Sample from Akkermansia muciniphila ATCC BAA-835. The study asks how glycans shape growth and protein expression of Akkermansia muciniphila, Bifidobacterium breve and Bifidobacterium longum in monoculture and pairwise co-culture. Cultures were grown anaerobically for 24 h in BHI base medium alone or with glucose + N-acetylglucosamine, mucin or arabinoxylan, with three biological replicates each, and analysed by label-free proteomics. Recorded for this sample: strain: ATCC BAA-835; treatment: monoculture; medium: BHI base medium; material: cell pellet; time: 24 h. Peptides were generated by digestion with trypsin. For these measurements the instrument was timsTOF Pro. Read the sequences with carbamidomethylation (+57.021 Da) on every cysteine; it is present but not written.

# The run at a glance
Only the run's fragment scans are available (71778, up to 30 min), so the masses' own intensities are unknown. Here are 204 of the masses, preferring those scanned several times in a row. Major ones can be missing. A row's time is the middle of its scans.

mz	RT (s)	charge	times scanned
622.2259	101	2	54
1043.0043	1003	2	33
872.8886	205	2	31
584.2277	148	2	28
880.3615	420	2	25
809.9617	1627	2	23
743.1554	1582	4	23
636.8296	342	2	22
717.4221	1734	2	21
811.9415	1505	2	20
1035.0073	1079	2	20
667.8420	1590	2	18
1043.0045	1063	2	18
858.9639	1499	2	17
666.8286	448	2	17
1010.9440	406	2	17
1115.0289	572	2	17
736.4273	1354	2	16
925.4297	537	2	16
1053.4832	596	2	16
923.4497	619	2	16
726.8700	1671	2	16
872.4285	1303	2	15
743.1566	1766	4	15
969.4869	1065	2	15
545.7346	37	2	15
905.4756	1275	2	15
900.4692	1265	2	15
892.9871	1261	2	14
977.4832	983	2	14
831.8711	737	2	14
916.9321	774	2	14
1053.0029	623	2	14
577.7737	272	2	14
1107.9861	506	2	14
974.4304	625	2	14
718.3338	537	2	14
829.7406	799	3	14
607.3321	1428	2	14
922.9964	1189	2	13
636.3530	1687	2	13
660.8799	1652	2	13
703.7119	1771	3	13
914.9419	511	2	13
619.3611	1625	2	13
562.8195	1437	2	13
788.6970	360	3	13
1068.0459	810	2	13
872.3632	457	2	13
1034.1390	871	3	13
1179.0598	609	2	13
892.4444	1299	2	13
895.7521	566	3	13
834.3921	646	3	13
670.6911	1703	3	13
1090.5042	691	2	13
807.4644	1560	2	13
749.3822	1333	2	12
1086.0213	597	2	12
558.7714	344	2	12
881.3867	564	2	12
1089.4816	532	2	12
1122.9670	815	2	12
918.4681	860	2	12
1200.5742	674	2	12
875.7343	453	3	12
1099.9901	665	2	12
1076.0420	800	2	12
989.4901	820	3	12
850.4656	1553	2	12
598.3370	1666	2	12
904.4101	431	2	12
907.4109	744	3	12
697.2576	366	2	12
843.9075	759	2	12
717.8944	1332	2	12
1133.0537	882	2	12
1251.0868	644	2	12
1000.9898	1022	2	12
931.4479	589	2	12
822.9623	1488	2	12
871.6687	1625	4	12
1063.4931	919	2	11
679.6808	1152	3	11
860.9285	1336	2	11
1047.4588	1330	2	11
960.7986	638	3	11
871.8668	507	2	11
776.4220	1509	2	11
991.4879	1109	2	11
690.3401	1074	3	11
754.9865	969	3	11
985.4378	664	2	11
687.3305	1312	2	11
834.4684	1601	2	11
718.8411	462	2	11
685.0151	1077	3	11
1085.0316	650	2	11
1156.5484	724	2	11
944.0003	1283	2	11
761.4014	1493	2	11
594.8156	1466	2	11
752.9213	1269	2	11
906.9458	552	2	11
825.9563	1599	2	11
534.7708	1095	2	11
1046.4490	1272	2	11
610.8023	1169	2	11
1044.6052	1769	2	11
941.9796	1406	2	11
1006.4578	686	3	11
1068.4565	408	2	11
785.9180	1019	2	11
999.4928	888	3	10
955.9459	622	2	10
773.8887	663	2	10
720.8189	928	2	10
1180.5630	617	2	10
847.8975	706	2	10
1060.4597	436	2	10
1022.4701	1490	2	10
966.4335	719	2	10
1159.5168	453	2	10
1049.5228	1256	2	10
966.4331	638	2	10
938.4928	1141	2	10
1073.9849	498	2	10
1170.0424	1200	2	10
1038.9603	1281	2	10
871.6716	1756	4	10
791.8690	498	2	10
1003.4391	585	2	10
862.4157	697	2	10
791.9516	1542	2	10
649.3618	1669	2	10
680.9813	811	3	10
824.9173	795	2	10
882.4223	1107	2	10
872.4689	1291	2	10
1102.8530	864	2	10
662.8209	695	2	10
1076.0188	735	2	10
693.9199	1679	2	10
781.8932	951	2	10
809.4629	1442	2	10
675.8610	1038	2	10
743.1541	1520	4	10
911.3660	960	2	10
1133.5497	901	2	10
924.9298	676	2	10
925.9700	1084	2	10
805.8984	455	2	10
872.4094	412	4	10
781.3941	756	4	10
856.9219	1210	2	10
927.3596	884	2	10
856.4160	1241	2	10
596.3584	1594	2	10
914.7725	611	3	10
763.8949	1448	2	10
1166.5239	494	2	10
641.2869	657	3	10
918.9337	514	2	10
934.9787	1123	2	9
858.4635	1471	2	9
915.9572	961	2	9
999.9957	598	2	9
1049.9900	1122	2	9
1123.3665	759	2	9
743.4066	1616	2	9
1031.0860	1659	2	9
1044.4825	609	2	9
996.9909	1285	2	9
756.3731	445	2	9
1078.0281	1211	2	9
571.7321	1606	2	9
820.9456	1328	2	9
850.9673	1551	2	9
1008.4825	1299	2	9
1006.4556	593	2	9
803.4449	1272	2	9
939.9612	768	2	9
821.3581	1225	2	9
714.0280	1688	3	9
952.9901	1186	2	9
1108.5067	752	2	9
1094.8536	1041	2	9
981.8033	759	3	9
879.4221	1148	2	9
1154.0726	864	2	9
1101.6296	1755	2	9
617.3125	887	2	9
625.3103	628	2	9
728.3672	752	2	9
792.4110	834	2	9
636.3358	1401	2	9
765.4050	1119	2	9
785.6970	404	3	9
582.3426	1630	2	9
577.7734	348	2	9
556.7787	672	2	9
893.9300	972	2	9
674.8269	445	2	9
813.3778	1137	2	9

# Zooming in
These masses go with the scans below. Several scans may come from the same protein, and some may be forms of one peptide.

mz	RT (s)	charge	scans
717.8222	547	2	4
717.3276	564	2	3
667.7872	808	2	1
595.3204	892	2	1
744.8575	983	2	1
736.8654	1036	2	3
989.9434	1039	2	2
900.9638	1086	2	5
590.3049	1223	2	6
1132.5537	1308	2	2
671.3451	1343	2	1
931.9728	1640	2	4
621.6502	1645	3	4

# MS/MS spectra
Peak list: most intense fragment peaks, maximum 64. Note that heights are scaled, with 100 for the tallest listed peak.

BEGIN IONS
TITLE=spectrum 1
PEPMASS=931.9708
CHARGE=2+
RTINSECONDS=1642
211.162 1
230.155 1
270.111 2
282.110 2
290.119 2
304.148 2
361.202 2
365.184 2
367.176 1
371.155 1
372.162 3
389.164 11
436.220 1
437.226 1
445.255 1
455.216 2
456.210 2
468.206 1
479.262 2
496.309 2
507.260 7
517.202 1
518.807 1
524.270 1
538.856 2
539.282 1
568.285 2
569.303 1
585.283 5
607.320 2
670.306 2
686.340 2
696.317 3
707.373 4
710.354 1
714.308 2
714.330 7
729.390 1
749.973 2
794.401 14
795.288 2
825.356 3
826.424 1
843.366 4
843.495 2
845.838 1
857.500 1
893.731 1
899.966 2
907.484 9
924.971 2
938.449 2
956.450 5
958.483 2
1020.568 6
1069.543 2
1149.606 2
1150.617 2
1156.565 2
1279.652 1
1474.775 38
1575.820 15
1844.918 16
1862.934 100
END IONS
Peak annotations: 270.111 b3-H2O+ | 365.184 y3+ | 371.155 b4-H2O+ | 389.164 b4+ | 436.220 y4+ | 468.206 b5-H2O+ | 507.260 y5+ | 585.283 b6+ | 696.317 b7-H2O+ | 707.373 y7+ | 714.330 b7+ | 794.401 y8+ | 825.356 b8-H2O+ | 843.366 b8+ | 899.966 prec-CH4SO++ | 907.484 y9+ | 938.449 b9-H2O+ | 956.450 b9+ | 1020.568 y10+ | 1069.543 b10+ | 1149.606 y11+ | 1150.617 y11+ isotope | 1156.565 b11+ | 1474.775 y14+ | 1575.820 y15+ | 1862.934 prec+
Best hit: GTETPVEELISTVAAAM(ox)K
Posterior probability: 99%
Close rivals: n/a

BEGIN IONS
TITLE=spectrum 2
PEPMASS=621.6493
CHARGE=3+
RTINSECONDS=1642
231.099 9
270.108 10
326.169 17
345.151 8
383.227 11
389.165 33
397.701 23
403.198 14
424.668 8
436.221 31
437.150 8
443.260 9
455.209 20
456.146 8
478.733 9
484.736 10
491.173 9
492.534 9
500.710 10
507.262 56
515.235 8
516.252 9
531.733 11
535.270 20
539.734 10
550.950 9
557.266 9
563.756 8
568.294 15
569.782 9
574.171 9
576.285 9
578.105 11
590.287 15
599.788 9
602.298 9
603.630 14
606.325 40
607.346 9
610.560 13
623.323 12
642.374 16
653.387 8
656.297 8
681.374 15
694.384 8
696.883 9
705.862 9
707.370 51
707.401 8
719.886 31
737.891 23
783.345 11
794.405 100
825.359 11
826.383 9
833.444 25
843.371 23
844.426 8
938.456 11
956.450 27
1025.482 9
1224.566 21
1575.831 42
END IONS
Same neutral mass as scan 1, at another charge and at about the same time. The peaks in common include scan 1's b4+, b8+, b9+, y4+, y5+, y7+, y8+ and y15+.
Peak annotations: 270.108 b3-H2O+ | 326.169 int(PVE) | 389.165 b4+ | 397.701 y8++ | 436.221 y4+ | 443.260 y5-CH4SO+ | 455.209 int(PVEE) | 507.262 y5+ | 568.294 int(PVEEL) | 606.325 y6+ | 681.374 int(PVEELI) | 707.370 y7+ | 737.891 y14++ | 794.405 y8+ | 825.359 b8-H2O+ | 843.371 b8+ | 844.426 y16-NH3++ | 938.456 b9-H2O+ | 956.450 b9+ | 1575.831 y15+
Best hit: GTETPVEELISTVAAAM(ox)K
Posterior probability: 99%
Close rivals: n/a

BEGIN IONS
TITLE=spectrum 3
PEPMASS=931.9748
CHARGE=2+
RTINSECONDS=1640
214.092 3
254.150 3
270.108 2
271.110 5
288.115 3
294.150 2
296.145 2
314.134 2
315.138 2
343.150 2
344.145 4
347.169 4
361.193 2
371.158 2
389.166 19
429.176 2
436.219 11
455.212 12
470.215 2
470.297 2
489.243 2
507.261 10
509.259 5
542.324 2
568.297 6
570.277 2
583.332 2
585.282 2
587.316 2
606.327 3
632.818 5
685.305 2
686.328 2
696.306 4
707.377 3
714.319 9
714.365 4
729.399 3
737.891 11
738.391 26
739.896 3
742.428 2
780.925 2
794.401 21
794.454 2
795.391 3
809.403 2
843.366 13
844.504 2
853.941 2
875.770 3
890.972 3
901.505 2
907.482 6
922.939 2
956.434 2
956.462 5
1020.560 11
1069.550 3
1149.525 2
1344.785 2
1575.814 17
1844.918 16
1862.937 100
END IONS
Same precursor as scan 1 and at about the same time. The peaks in common include that scan's b10+, y4+, y5+, y7+, y8+, y9+, y10+ and y15+.
Peak annotations: 270.108 b3-H2O+ | 288.115 b3+ | 294.150 y2+ | 371.158 b4-H2O+ | 389.166 b4+ | 436.219 y4+ | 455.212 int(PVEE) | 507.261 y5+ | 542.324 y6-CH4SO+ | 568.297 int(PVEEL) | 585.282 b6+ | 606.327 y6+ | 686.328 a7+ | 696.306 b7-H2O+ | 707.377 y7+ | 714.319 b7+ | 737.891 y14++ | 794.401 y8+ | 843.366 b8+ | 907.482 y9+ | 956.462 b9+ | 1020.560 y10+ | 1069.550 b10+ | 1575.814 y15+ | 1862.937 prec+
Best hit: GTETPVEELISTVAAAM(ox)K
Posterior probability: 99%
Close rivals: n/a

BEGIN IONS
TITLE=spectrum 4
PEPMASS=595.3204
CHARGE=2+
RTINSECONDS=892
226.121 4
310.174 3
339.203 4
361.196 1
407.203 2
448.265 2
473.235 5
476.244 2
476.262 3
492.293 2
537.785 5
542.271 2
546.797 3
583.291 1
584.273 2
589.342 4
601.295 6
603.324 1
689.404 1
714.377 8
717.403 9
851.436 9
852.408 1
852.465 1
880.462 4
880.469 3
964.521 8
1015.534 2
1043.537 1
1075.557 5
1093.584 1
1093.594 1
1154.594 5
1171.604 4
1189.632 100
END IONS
Peak annotations: 226.121 b2+ | 310.174 y2+ | 339.203 b3+ | 448.265 a4+ | 473.235 y3+ | 476.262 b4+ | 492.293 int(QIHL) | 542.271 int(HLQY) | 546.797 y8++ | 584.273 y4-NH3+ | 589.342 b5+ | 601.295 y4+ | 689.404 a6+ | 714.377 y5+ | 717.403 b6+ | 851.436 y6+ | 852.465 a7+ | 880.469 b7+ | 964.521 y7+ | 1015.534 a8+ | 1043.537 b8+ | 1075.557 y8-NH3+ | 1189.632 prec+
Best hit: PQIHLQYYK
Posterior probability: 99%
Close rivals: n/a

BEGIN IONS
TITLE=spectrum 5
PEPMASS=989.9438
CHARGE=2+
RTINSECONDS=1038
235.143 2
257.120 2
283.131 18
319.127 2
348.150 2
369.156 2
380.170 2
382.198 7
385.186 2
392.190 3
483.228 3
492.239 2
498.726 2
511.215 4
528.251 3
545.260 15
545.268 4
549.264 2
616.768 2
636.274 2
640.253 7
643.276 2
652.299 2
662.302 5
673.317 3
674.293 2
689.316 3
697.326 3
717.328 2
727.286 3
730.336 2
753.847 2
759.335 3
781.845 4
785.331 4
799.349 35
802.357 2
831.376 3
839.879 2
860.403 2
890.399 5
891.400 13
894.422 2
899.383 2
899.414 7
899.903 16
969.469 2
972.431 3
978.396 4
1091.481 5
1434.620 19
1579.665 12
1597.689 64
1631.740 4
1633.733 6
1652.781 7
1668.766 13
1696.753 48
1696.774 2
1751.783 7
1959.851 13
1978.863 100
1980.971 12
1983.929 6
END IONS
Peak annotations: 283.131 y2+ | 348.150 b3+ | 382.198 y3+ | 511.215 b4+ | 545.260 y4+ | 616.768 b11-NH3++ | 640.253 b5+ | 673.317 y5+ | 727.286 b6+ | 730.336 y6+ | 799.349 b14++ | 839.879 b15-H2O++ | 890.399 b16-H2O++ | 899.414 b16++ | 978.396 b8+ | 1091.481 b9+ | 1434.620 b13+ | 1579.665 b14-H2O+ | 1597.689 b14+ | 1631.740 y14+ | 1668.766 a15+ | 1696.753 b15+
Best hit: EFAYESNHLSAGQYVTY
Posterior probability: 99%
Close rivals: n/a

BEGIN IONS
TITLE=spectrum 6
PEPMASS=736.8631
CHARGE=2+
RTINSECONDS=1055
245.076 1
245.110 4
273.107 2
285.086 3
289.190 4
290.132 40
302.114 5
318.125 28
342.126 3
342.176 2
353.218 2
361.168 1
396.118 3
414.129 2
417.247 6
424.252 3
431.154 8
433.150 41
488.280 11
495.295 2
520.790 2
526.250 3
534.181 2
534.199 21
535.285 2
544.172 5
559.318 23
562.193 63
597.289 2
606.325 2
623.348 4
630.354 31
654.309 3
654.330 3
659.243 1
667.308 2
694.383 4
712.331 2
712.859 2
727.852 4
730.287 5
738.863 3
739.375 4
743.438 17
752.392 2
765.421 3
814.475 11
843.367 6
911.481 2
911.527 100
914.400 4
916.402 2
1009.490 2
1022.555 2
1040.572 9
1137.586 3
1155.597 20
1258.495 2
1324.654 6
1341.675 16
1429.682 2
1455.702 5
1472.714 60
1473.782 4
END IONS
Peak annotations: 245.076 int(DE) | 289.190 y3+ | 290.132 a2+ | 302.114 int(WD) | 318.125 b2+ | 342.126 int(DEP) | 342.176 int(AAAQ) | 353.218 int(PALA) | 417.247 y4+ | 424.252 int(PALAA) | 431.154 int(WDE) | 433.150 b3+ | 488.280 y5+ | 520.790 y11++ | 534.199 a4+ | 559.318 y6+ | 562.193 b4+ | 630.354 y7+ | 659.243 b5+ | 727.852 prec-H2O++ | 730.287 b6+ | 743.438 y8+ | 814.475 y9+ | 843.367 b7+ | 911.527 y10+ | 914.400 b8+ | 1022.555 y11-H2O+ | 1040.572 y11+ | 1137.586 y12-H2O+ | 1155.597 y12+ | 1324.654 y13-NH3+ | 1341.675 y13+ | 1472.714 prec+
Best hit: MWDEPALAAAQAAK
Posterior probability: 99%
Close rivals: n/a

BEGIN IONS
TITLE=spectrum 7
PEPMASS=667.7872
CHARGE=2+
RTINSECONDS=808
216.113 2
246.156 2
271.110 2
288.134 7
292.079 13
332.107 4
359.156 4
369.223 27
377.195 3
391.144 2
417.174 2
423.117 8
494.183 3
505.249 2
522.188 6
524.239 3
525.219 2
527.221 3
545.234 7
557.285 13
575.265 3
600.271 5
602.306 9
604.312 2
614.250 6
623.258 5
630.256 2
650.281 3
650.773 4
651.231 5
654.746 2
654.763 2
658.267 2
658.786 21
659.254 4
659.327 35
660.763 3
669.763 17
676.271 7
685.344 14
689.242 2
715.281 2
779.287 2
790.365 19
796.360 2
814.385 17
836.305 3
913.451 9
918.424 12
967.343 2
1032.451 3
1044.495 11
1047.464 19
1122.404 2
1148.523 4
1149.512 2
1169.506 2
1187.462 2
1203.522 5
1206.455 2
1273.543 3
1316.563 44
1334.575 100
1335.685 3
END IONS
Peak annotations: no assignments
Best hit: not identified
Some peaks fit a peptide that may have been co-isolated: MCMVEQGMPPR [z=2] - 292.079 b2+ | 369.223 y3+ | 423.117 b3+ | 522.188 b4+ | 557.285 y5+ | 651.231 b5+ | 685.344 y6+ | 779.287 b6+ | 814.385 y7+ | 836.305 b7+ | 913.451 y8+ | 1044.495 y9+

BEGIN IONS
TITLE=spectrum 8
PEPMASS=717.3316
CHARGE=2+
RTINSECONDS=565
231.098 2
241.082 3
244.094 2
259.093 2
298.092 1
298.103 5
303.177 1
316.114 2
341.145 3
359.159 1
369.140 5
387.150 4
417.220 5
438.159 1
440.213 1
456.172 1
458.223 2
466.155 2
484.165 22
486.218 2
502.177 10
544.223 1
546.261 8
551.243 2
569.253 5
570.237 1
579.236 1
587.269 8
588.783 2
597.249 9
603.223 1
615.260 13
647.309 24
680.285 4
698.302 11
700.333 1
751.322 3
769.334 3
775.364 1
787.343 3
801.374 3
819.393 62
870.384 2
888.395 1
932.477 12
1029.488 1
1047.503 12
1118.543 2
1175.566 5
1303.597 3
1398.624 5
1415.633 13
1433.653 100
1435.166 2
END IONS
Peak annotations: 231.098 a2+ | 241.082 b2-H2O+ | 244.094 int(EN) | 259.093 b2+ | 298.103 b3-H2O+ | 303.177 y3+ | 316.114 b3+ | 369.140 b4-H2O+ | 387.150 b4+ | 417.220 y4+ | 484.165 b5-H2O+ | 502.177 b5+ | 546.261 y5+ | 587.269 a6+ | 597.249 b6-H2O+ | 615.260 b6+ | 647.309 y6+ | 698.302 b7-H2O+ | 700.333 y7-H2O+ | 769.334 b8-H2O+ | 787.343 b8+ | 819.393 y8+ | 870.384 b9-H2O+ | 888.395 b9+ | 932.477 y9+ | 1029.488 y10-H2O+ | 1047.503 y10+ | 1118.543 y11+ | 1175.566 y12+ | 1433.653 prec+
Best hit: EEGADITATENAGR
Posterior probability: 90%
Close rivals: n/a

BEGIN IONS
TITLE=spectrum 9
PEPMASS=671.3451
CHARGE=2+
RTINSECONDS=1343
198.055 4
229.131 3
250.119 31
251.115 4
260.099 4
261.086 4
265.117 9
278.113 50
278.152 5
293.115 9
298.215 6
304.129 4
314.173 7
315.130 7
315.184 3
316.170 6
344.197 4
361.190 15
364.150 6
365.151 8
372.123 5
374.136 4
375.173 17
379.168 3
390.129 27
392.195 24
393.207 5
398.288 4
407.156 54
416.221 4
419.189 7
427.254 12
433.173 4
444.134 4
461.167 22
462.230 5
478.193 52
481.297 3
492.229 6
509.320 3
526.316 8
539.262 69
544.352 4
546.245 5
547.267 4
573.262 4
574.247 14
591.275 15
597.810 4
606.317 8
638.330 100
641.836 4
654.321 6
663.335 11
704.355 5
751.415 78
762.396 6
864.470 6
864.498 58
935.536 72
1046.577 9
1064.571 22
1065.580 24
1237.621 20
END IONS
Peak annotations: 250.119 a2+ | 260.099 b2-H2O+ | 261.086 b2-NH3+ | 278.113 b2+ | 278.152 y2+ | 364.150 int(YEA) | 375.173 y3-NH3+ | 390.129 b3-NH3+ | 392.195 y3+ | 407.156 b3+ | 427.254 int(EALI) | 461.167 b4-NH3+ | 478.193 b4+ | 492.229 int(VFNM) | 539.262 y4+ | 573.262 b5-H2O+ | 574.247 b5-NH3+ | 591.275 b5+ | 638.330 y5+ | 704.355 b6+ | 751.415 y6+ | 864.498 y7+ | 935.536 y8+ | 1046.577 y9-H2O+ | 1064.571 y9+ | 1065.580 y9+ isotope
Best hit: NYEALIVFNMK
Posterior probability: 99%
Close rivals: n/a

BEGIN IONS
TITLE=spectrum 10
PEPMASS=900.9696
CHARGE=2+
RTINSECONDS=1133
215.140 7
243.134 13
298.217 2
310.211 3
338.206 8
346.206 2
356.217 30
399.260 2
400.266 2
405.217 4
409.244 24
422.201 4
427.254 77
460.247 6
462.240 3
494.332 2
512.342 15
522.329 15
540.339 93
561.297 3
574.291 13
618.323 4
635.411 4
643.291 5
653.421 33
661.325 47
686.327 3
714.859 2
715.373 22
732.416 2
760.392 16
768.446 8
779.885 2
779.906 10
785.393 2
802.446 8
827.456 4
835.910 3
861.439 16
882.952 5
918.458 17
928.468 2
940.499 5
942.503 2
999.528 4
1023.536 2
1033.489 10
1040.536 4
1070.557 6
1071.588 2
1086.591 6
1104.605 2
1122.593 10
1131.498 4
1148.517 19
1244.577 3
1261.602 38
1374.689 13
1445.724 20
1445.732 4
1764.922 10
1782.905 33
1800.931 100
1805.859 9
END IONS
Peak annotations: 215.140 a2+ | 243.134 b2+ | 338.206 b3-H2O+ | 346.206 y3+ | 356.217 b3+ | 399.260 a4+ | 409.244 b4-H2O+ | 427.254 b4+ | 460.247 y4+ | 512.342 a5+ | 522.329 b5-H2O+ | 540.339 b5+ | 574.291 y5+ | 635.411 b6-H2O+ | 653.421 b6+ | 661.325 y6+ | 714.859 y14-NH3++ | 760.392 y7+ | 768.446 b7+ | 779.906 y15++ | 861.439 y8+ | 918.458 y9+ | 940.499 b9+ | 1023.536 b10-H2O+ | 1033.489 y10+ | 1122.593 b11-H2O+ | 1131.498 y11-NH3+ | 1148.517 y11+ | 1244.577 y12-NH3+ | 1261.602 y12+ | 1374.689 y13+ | 1445.724 y14+ | 1800.931 prec+
Best hit: ELIAIIDDGTVSNNQAK
Posterior probability: 99%
Close rivals: n/a
Further peaks fit a co-eluting peptide: GLYQVGLAGNLPPVM(ox)QK [z=2] - 618.323 b6+ | 802.446 b8+ | 942.503 y8+ | 999.528 y9+ | 1070.557 y10+ | 1086.591 b11+

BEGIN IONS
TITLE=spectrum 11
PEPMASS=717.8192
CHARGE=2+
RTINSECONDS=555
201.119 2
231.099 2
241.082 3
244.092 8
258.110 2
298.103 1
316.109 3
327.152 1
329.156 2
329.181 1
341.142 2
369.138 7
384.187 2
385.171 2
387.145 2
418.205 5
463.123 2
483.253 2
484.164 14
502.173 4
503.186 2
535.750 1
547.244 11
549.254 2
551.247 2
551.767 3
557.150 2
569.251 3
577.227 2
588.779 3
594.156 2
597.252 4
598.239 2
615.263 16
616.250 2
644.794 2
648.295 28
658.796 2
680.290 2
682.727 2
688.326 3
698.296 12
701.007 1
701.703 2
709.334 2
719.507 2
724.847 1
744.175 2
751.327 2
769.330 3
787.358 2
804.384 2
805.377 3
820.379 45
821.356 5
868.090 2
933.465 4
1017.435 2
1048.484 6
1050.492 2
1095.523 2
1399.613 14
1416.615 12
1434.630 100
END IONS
Against scan 8, this peptide measures about 0.98 Da heavier. Recurring here: scan 8's b3+, b4+, b5+, b6+ and b8+. Moved by the same mass: scan 8's y4+ to 418.205, y5+ to 547.244, y6+ to 648.295, y8+ to 820.379, y9+ to 933.465.
Peak annotations: 231.099 a2+ | 241.082 b2-H2O+ | 244.092 int(GAD) | 258.110 int(EGA) | 298.103 b3-H2O+ | 316.109 b3+ | 369.138 b4-H2O+ | 387.145 b4+ | 418.205 y4+ | 484.164 b5-H2O+ | 502.173 b5+ | 547.244 y5+ | 588.779 y12++ | 597.252 b6-H2O+ | 615.263 b6+ | 644.794 y13-NH3++ | 648.295 y6+ | 698.296 b7-H2O+ | 769.330 b8-H2O+ | 787.358 b8+ | 820.379 y8+ | 933.465 y9+ | 1017.435 b10+ | 1048.484 y10+ | 1434.630 prec+
Best hit: EEGADITATEN(deam)AGR
Posterior probability: 95%
Close rivals: n/a

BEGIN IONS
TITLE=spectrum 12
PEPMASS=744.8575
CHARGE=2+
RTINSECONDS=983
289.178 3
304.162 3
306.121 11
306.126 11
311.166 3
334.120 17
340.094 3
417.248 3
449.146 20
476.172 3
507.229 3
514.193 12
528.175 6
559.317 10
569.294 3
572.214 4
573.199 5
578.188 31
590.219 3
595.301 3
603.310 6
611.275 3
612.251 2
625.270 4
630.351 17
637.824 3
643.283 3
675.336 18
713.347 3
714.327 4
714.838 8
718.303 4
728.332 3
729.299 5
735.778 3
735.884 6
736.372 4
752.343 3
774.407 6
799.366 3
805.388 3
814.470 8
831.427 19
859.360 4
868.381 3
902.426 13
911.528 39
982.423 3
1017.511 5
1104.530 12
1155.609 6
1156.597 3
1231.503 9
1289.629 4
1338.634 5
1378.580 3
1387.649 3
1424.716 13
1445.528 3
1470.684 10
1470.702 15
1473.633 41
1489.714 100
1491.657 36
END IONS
Against scan 6, this peptide measures about 15.99 Da heavier. Shared peaks include scan 6's y4+, y6+, y7+, y9+ and y10+. Moved by the same mass: scan 6's b2+ to 334.120, b3+ to 449.146, b4+ to 578.188, b7+ to 859.360.
Peak annotations: 306.126 a2+ | 334.120 b2+ | 417.248 y4+ | 449.146 b3+ | 514.193 b4-CH4SO+ | 559.317 y6+ | 569.294 y12-H2O++ | 578.188 b4+ | 630.351 y7+ | 814.470 y9+ | 859.360 b7+ | 911.528 y10+
Best hit: M(ox)WDEPALAAAQAAK
Posterior probability: 99%
Close rivals: n/a

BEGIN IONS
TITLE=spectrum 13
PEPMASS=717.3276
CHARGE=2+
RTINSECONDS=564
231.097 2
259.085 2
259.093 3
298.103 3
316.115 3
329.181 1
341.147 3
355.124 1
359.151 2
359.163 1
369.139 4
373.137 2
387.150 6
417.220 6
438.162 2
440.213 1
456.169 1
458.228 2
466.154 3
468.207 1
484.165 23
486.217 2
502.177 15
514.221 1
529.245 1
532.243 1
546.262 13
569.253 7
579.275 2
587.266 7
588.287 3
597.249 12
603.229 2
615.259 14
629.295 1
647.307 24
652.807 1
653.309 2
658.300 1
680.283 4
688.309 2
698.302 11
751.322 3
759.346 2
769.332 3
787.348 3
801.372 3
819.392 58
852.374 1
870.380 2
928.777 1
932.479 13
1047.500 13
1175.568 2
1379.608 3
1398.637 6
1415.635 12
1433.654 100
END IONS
Same precursor as scan 8 and at about the same time. The peaks in common include that scan's b8+, y4+, y5+, y6+, y8+, y9+, y10+ and y12+.
Peak annotations: 231.097 a2+ | 259.093 b2+ | 298.103 b3-H2O+ | 316.115 b3+ | 369.139 b4-H2O+ | 373.137 int(EGAD) | 387.150 b4+ | 417.220 y4+ | 458.228 y9-NH3++ | 484.165 b5-H2O+ | 502.177 b5+ | 529.245 y5-NH3+ | 546.262 y5+ | 579.275 y12-H2O++ | 587.266 a6+ | 588.287 y12++ | 597.249 b6-H2O+ | 615.259 b6+ | 629.295 y6-H2O+ | 647.307 y6+ | 652.807 y13++ | 653.309 y13++ isotope | 698.302 b7-H2O+ | 759.346 a8+ | 769.332 b8-H2O+ | 787.348 b8+ | 801.372 y8-H2O+ | 819.392 y8+ | 870.380 b9-H2O+ | 932.479 y9+ | 1047.500 y10+ | 1175.568 y12+ | 1433.654 prec+
Best hit: EEGADITATENAGR
Posterior probability: 99%
Close rivals: n/a

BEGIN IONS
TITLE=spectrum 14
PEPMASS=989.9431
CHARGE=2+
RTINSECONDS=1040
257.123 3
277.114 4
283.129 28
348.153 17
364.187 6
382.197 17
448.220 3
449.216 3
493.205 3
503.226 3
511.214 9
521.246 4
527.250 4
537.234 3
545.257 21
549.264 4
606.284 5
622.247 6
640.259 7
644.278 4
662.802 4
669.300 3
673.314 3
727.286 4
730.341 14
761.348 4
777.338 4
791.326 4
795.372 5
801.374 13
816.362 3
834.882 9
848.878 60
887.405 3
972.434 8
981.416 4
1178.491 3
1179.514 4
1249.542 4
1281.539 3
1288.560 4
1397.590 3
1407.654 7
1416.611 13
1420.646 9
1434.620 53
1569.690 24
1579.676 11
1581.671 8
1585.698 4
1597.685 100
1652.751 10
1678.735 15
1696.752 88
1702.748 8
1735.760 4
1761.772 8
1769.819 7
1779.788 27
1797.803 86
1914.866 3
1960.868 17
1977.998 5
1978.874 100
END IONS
Same precursor as scan 5 and at about the same time. The peaks in common include scan 5's b13+, b14+, b15+, y2+, y3+, y4+, y5+ and y6+.
Peak annotations: 257.123 int(AGQ) | 277.114 b2+ | 283.129 y2+ | 348.153 b3+ | 364.187 y3-H2O+ | 382.197 y3+ | 448.220 int(GQYV) | 493.205 b4-H2O+ | 511.214 b4+ | 527.250 y4-H2O+ | 537.234 b9-H2O++ | 545.257 y4+ | 622.247 b5-H2O+ | 640.259 b5+ | 673.314 y5+ | 727.286 b6+ | 730.341 y6+ | 801.374 y7+ | 816.362 y14++ | 848.878 b15++ | 981.416 prec-NH3++ | 1178.491 b10+ | 1249.542 b11+ | 1288.560 b12-H2O+ | 1416.611 b13-H2O+ | 1434.620 b13+ | 1569.690 a14+ | 1579.676 b14-H2O+ | 1597.685 b14+ | 1678.735 b15-H2O+ | 1696.752 b15+ | 1702.748 y15+ | 1779.788 b16-H2O+ | 1797.803 b16+ | 1978.874 prec+
Best hit: EFAYESNHLSAGQYVTY
Posterior probability: 99%
Close rivals: n/a

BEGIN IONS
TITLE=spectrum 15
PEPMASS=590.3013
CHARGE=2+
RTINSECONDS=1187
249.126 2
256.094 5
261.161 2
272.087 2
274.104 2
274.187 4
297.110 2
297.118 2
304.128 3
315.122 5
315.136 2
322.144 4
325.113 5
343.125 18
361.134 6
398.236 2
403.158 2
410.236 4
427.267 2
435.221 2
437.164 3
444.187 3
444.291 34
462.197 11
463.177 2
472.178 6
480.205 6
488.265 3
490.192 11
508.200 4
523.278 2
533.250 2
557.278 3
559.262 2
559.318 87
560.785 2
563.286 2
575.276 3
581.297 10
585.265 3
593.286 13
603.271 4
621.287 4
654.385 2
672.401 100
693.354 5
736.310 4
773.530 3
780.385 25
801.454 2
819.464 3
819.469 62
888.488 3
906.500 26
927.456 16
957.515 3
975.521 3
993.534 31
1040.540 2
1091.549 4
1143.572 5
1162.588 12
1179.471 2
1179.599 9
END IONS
Peak annotations: 256.094 b3-H2O+ | 261.161 int(FL) | 274.104 b3+ | 274.187 y2+ | 343.125 b4-H2O+ | 361.134 b4+ | 410.236 y7++ | 427.267 y4-NH3+ | 435.221 int(SSFL) | 437.164 int(DSSF) | 444.291 y4+ | 480.205 a5+ | 488.265 y9-H2O++ | 490.192 b5-H2O+ | 508.200 b5+ | 559.318 y5+ | 581.297 prec-H2O++ | 603.271 b6-H2O+ | 621.287 b6+ | 654.385 y6-H2O+ | 672.401 y6+ | 736.310 b7+ | 801.454 y7-H2O+ | 819.469 y7+ | 888.488 y8-H2O+ | 906.500 y8+ | 975.521 y9-H2O+ | 993.534 y9+ | 1179.599 prec+
Best hit: ADSSFLDGIVR
Posterior probability: 99%
Close rivals: n/a

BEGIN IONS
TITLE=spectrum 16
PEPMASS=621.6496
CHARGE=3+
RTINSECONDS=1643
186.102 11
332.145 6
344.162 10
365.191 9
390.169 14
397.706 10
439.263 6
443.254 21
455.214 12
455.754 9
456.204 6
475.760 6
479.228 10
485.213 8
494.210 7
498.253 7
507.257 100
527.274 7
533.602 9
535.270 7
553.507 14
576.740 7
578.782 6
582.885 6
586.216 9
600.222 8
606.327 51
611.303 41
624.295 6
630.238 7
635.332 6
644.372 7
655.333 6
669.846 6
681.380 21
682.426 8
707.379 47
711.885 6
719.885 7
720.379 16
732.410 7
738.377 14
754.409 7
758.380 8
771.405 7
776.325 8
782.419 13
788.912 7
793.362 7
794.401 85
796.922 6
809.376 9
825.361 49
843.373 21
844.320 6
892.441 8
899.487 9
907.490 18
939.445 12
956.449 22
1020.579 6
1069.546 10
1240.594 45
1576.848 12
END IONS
The same neutral mass as scan 1, at another charge and at about the same time. Shared peaks include scan 1's b9+, b10+, y3+, y5+, y7+, y8+, y9+ and y10+.
Peak annotations: 332.145 int(TET) | 365.191 y3+ | 397.706 y8++ | 455.214 int(PVEE) | 507.257 y5+ | 606.327 y6+ | 681.380 int(PVEELI) | 707.379 y7+ | 794.401 y8+ | 825.361 b8-H2O+ | 843.373 b8+ | 907.490 y9+ | 956.449 b9+ | 1020.579 y10+ | 1069.546 b10+
Best hit: GTETPVEELISTVAAAM(ox)K
Posterior probability: 90%
Close rivals: n/a

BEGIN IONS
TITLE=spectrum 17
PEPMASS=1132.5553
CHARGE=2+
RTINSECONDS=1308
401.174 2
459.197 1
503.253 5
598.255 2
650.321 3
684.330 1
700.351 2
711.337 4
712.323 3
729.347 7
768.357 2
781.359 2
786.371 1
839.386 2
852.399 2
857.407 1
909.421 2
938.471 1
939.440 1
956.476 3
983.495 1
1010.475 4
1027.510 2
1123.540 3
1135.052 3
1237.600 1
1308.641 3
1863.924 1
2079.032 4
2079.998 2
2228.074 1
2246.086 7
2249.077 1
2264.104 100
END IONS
Peak annotations: no assignments
Best hit: no peptide assigned

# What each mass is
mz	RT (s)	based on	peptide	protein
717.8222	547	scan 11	EEGADITATEN(deam)AGR	rpsF
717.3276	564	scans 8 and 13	EEGADITATENAGR	rpsF
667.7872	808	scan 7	unknown	-
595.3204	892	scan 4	PQIHLQYYK	rpsF
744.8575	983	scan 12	M(ox)WDEPALAAAQAAK	gatB
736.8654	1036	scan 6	MWDEPALAAAQAAK	gatB
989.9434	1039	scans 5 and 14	EFAYESNHLSAGQYVTY	rpsF
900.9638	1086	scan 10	ELIAIIDDGTVSNNQAK	gatB
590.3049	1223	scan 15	ADSSFLDGIVR	gatB
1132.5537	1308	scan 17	unknown	-
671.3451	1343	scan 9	NYEALIVFNMK	rpsF
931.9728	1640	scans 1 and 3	GTETPVEELISTVAAAM(ox)K	rpsF
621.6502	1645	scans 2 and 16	GTETPVEELISTVAAAM(ox)K	rpsF

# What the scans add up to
- Scans 1, 2, 3, 4, 5, 8, 9, 11, 13, 14 and 16: 5 peptides of Small ribosomal subunit protein bS6 (rpsF, B2UL25). These scans cover residues 3-45, 47-63 and 83-91 of its 94 residues.
- Scans 6, 10, 12 and 15: 3 peptides of Aspartyl/glutamyl-tRNA(Asn/Gln) amidotransferase subunit B (gatB, B2UMA7). These scans cover residues 384-400, 406-419 and 426-436 of its 488 residues.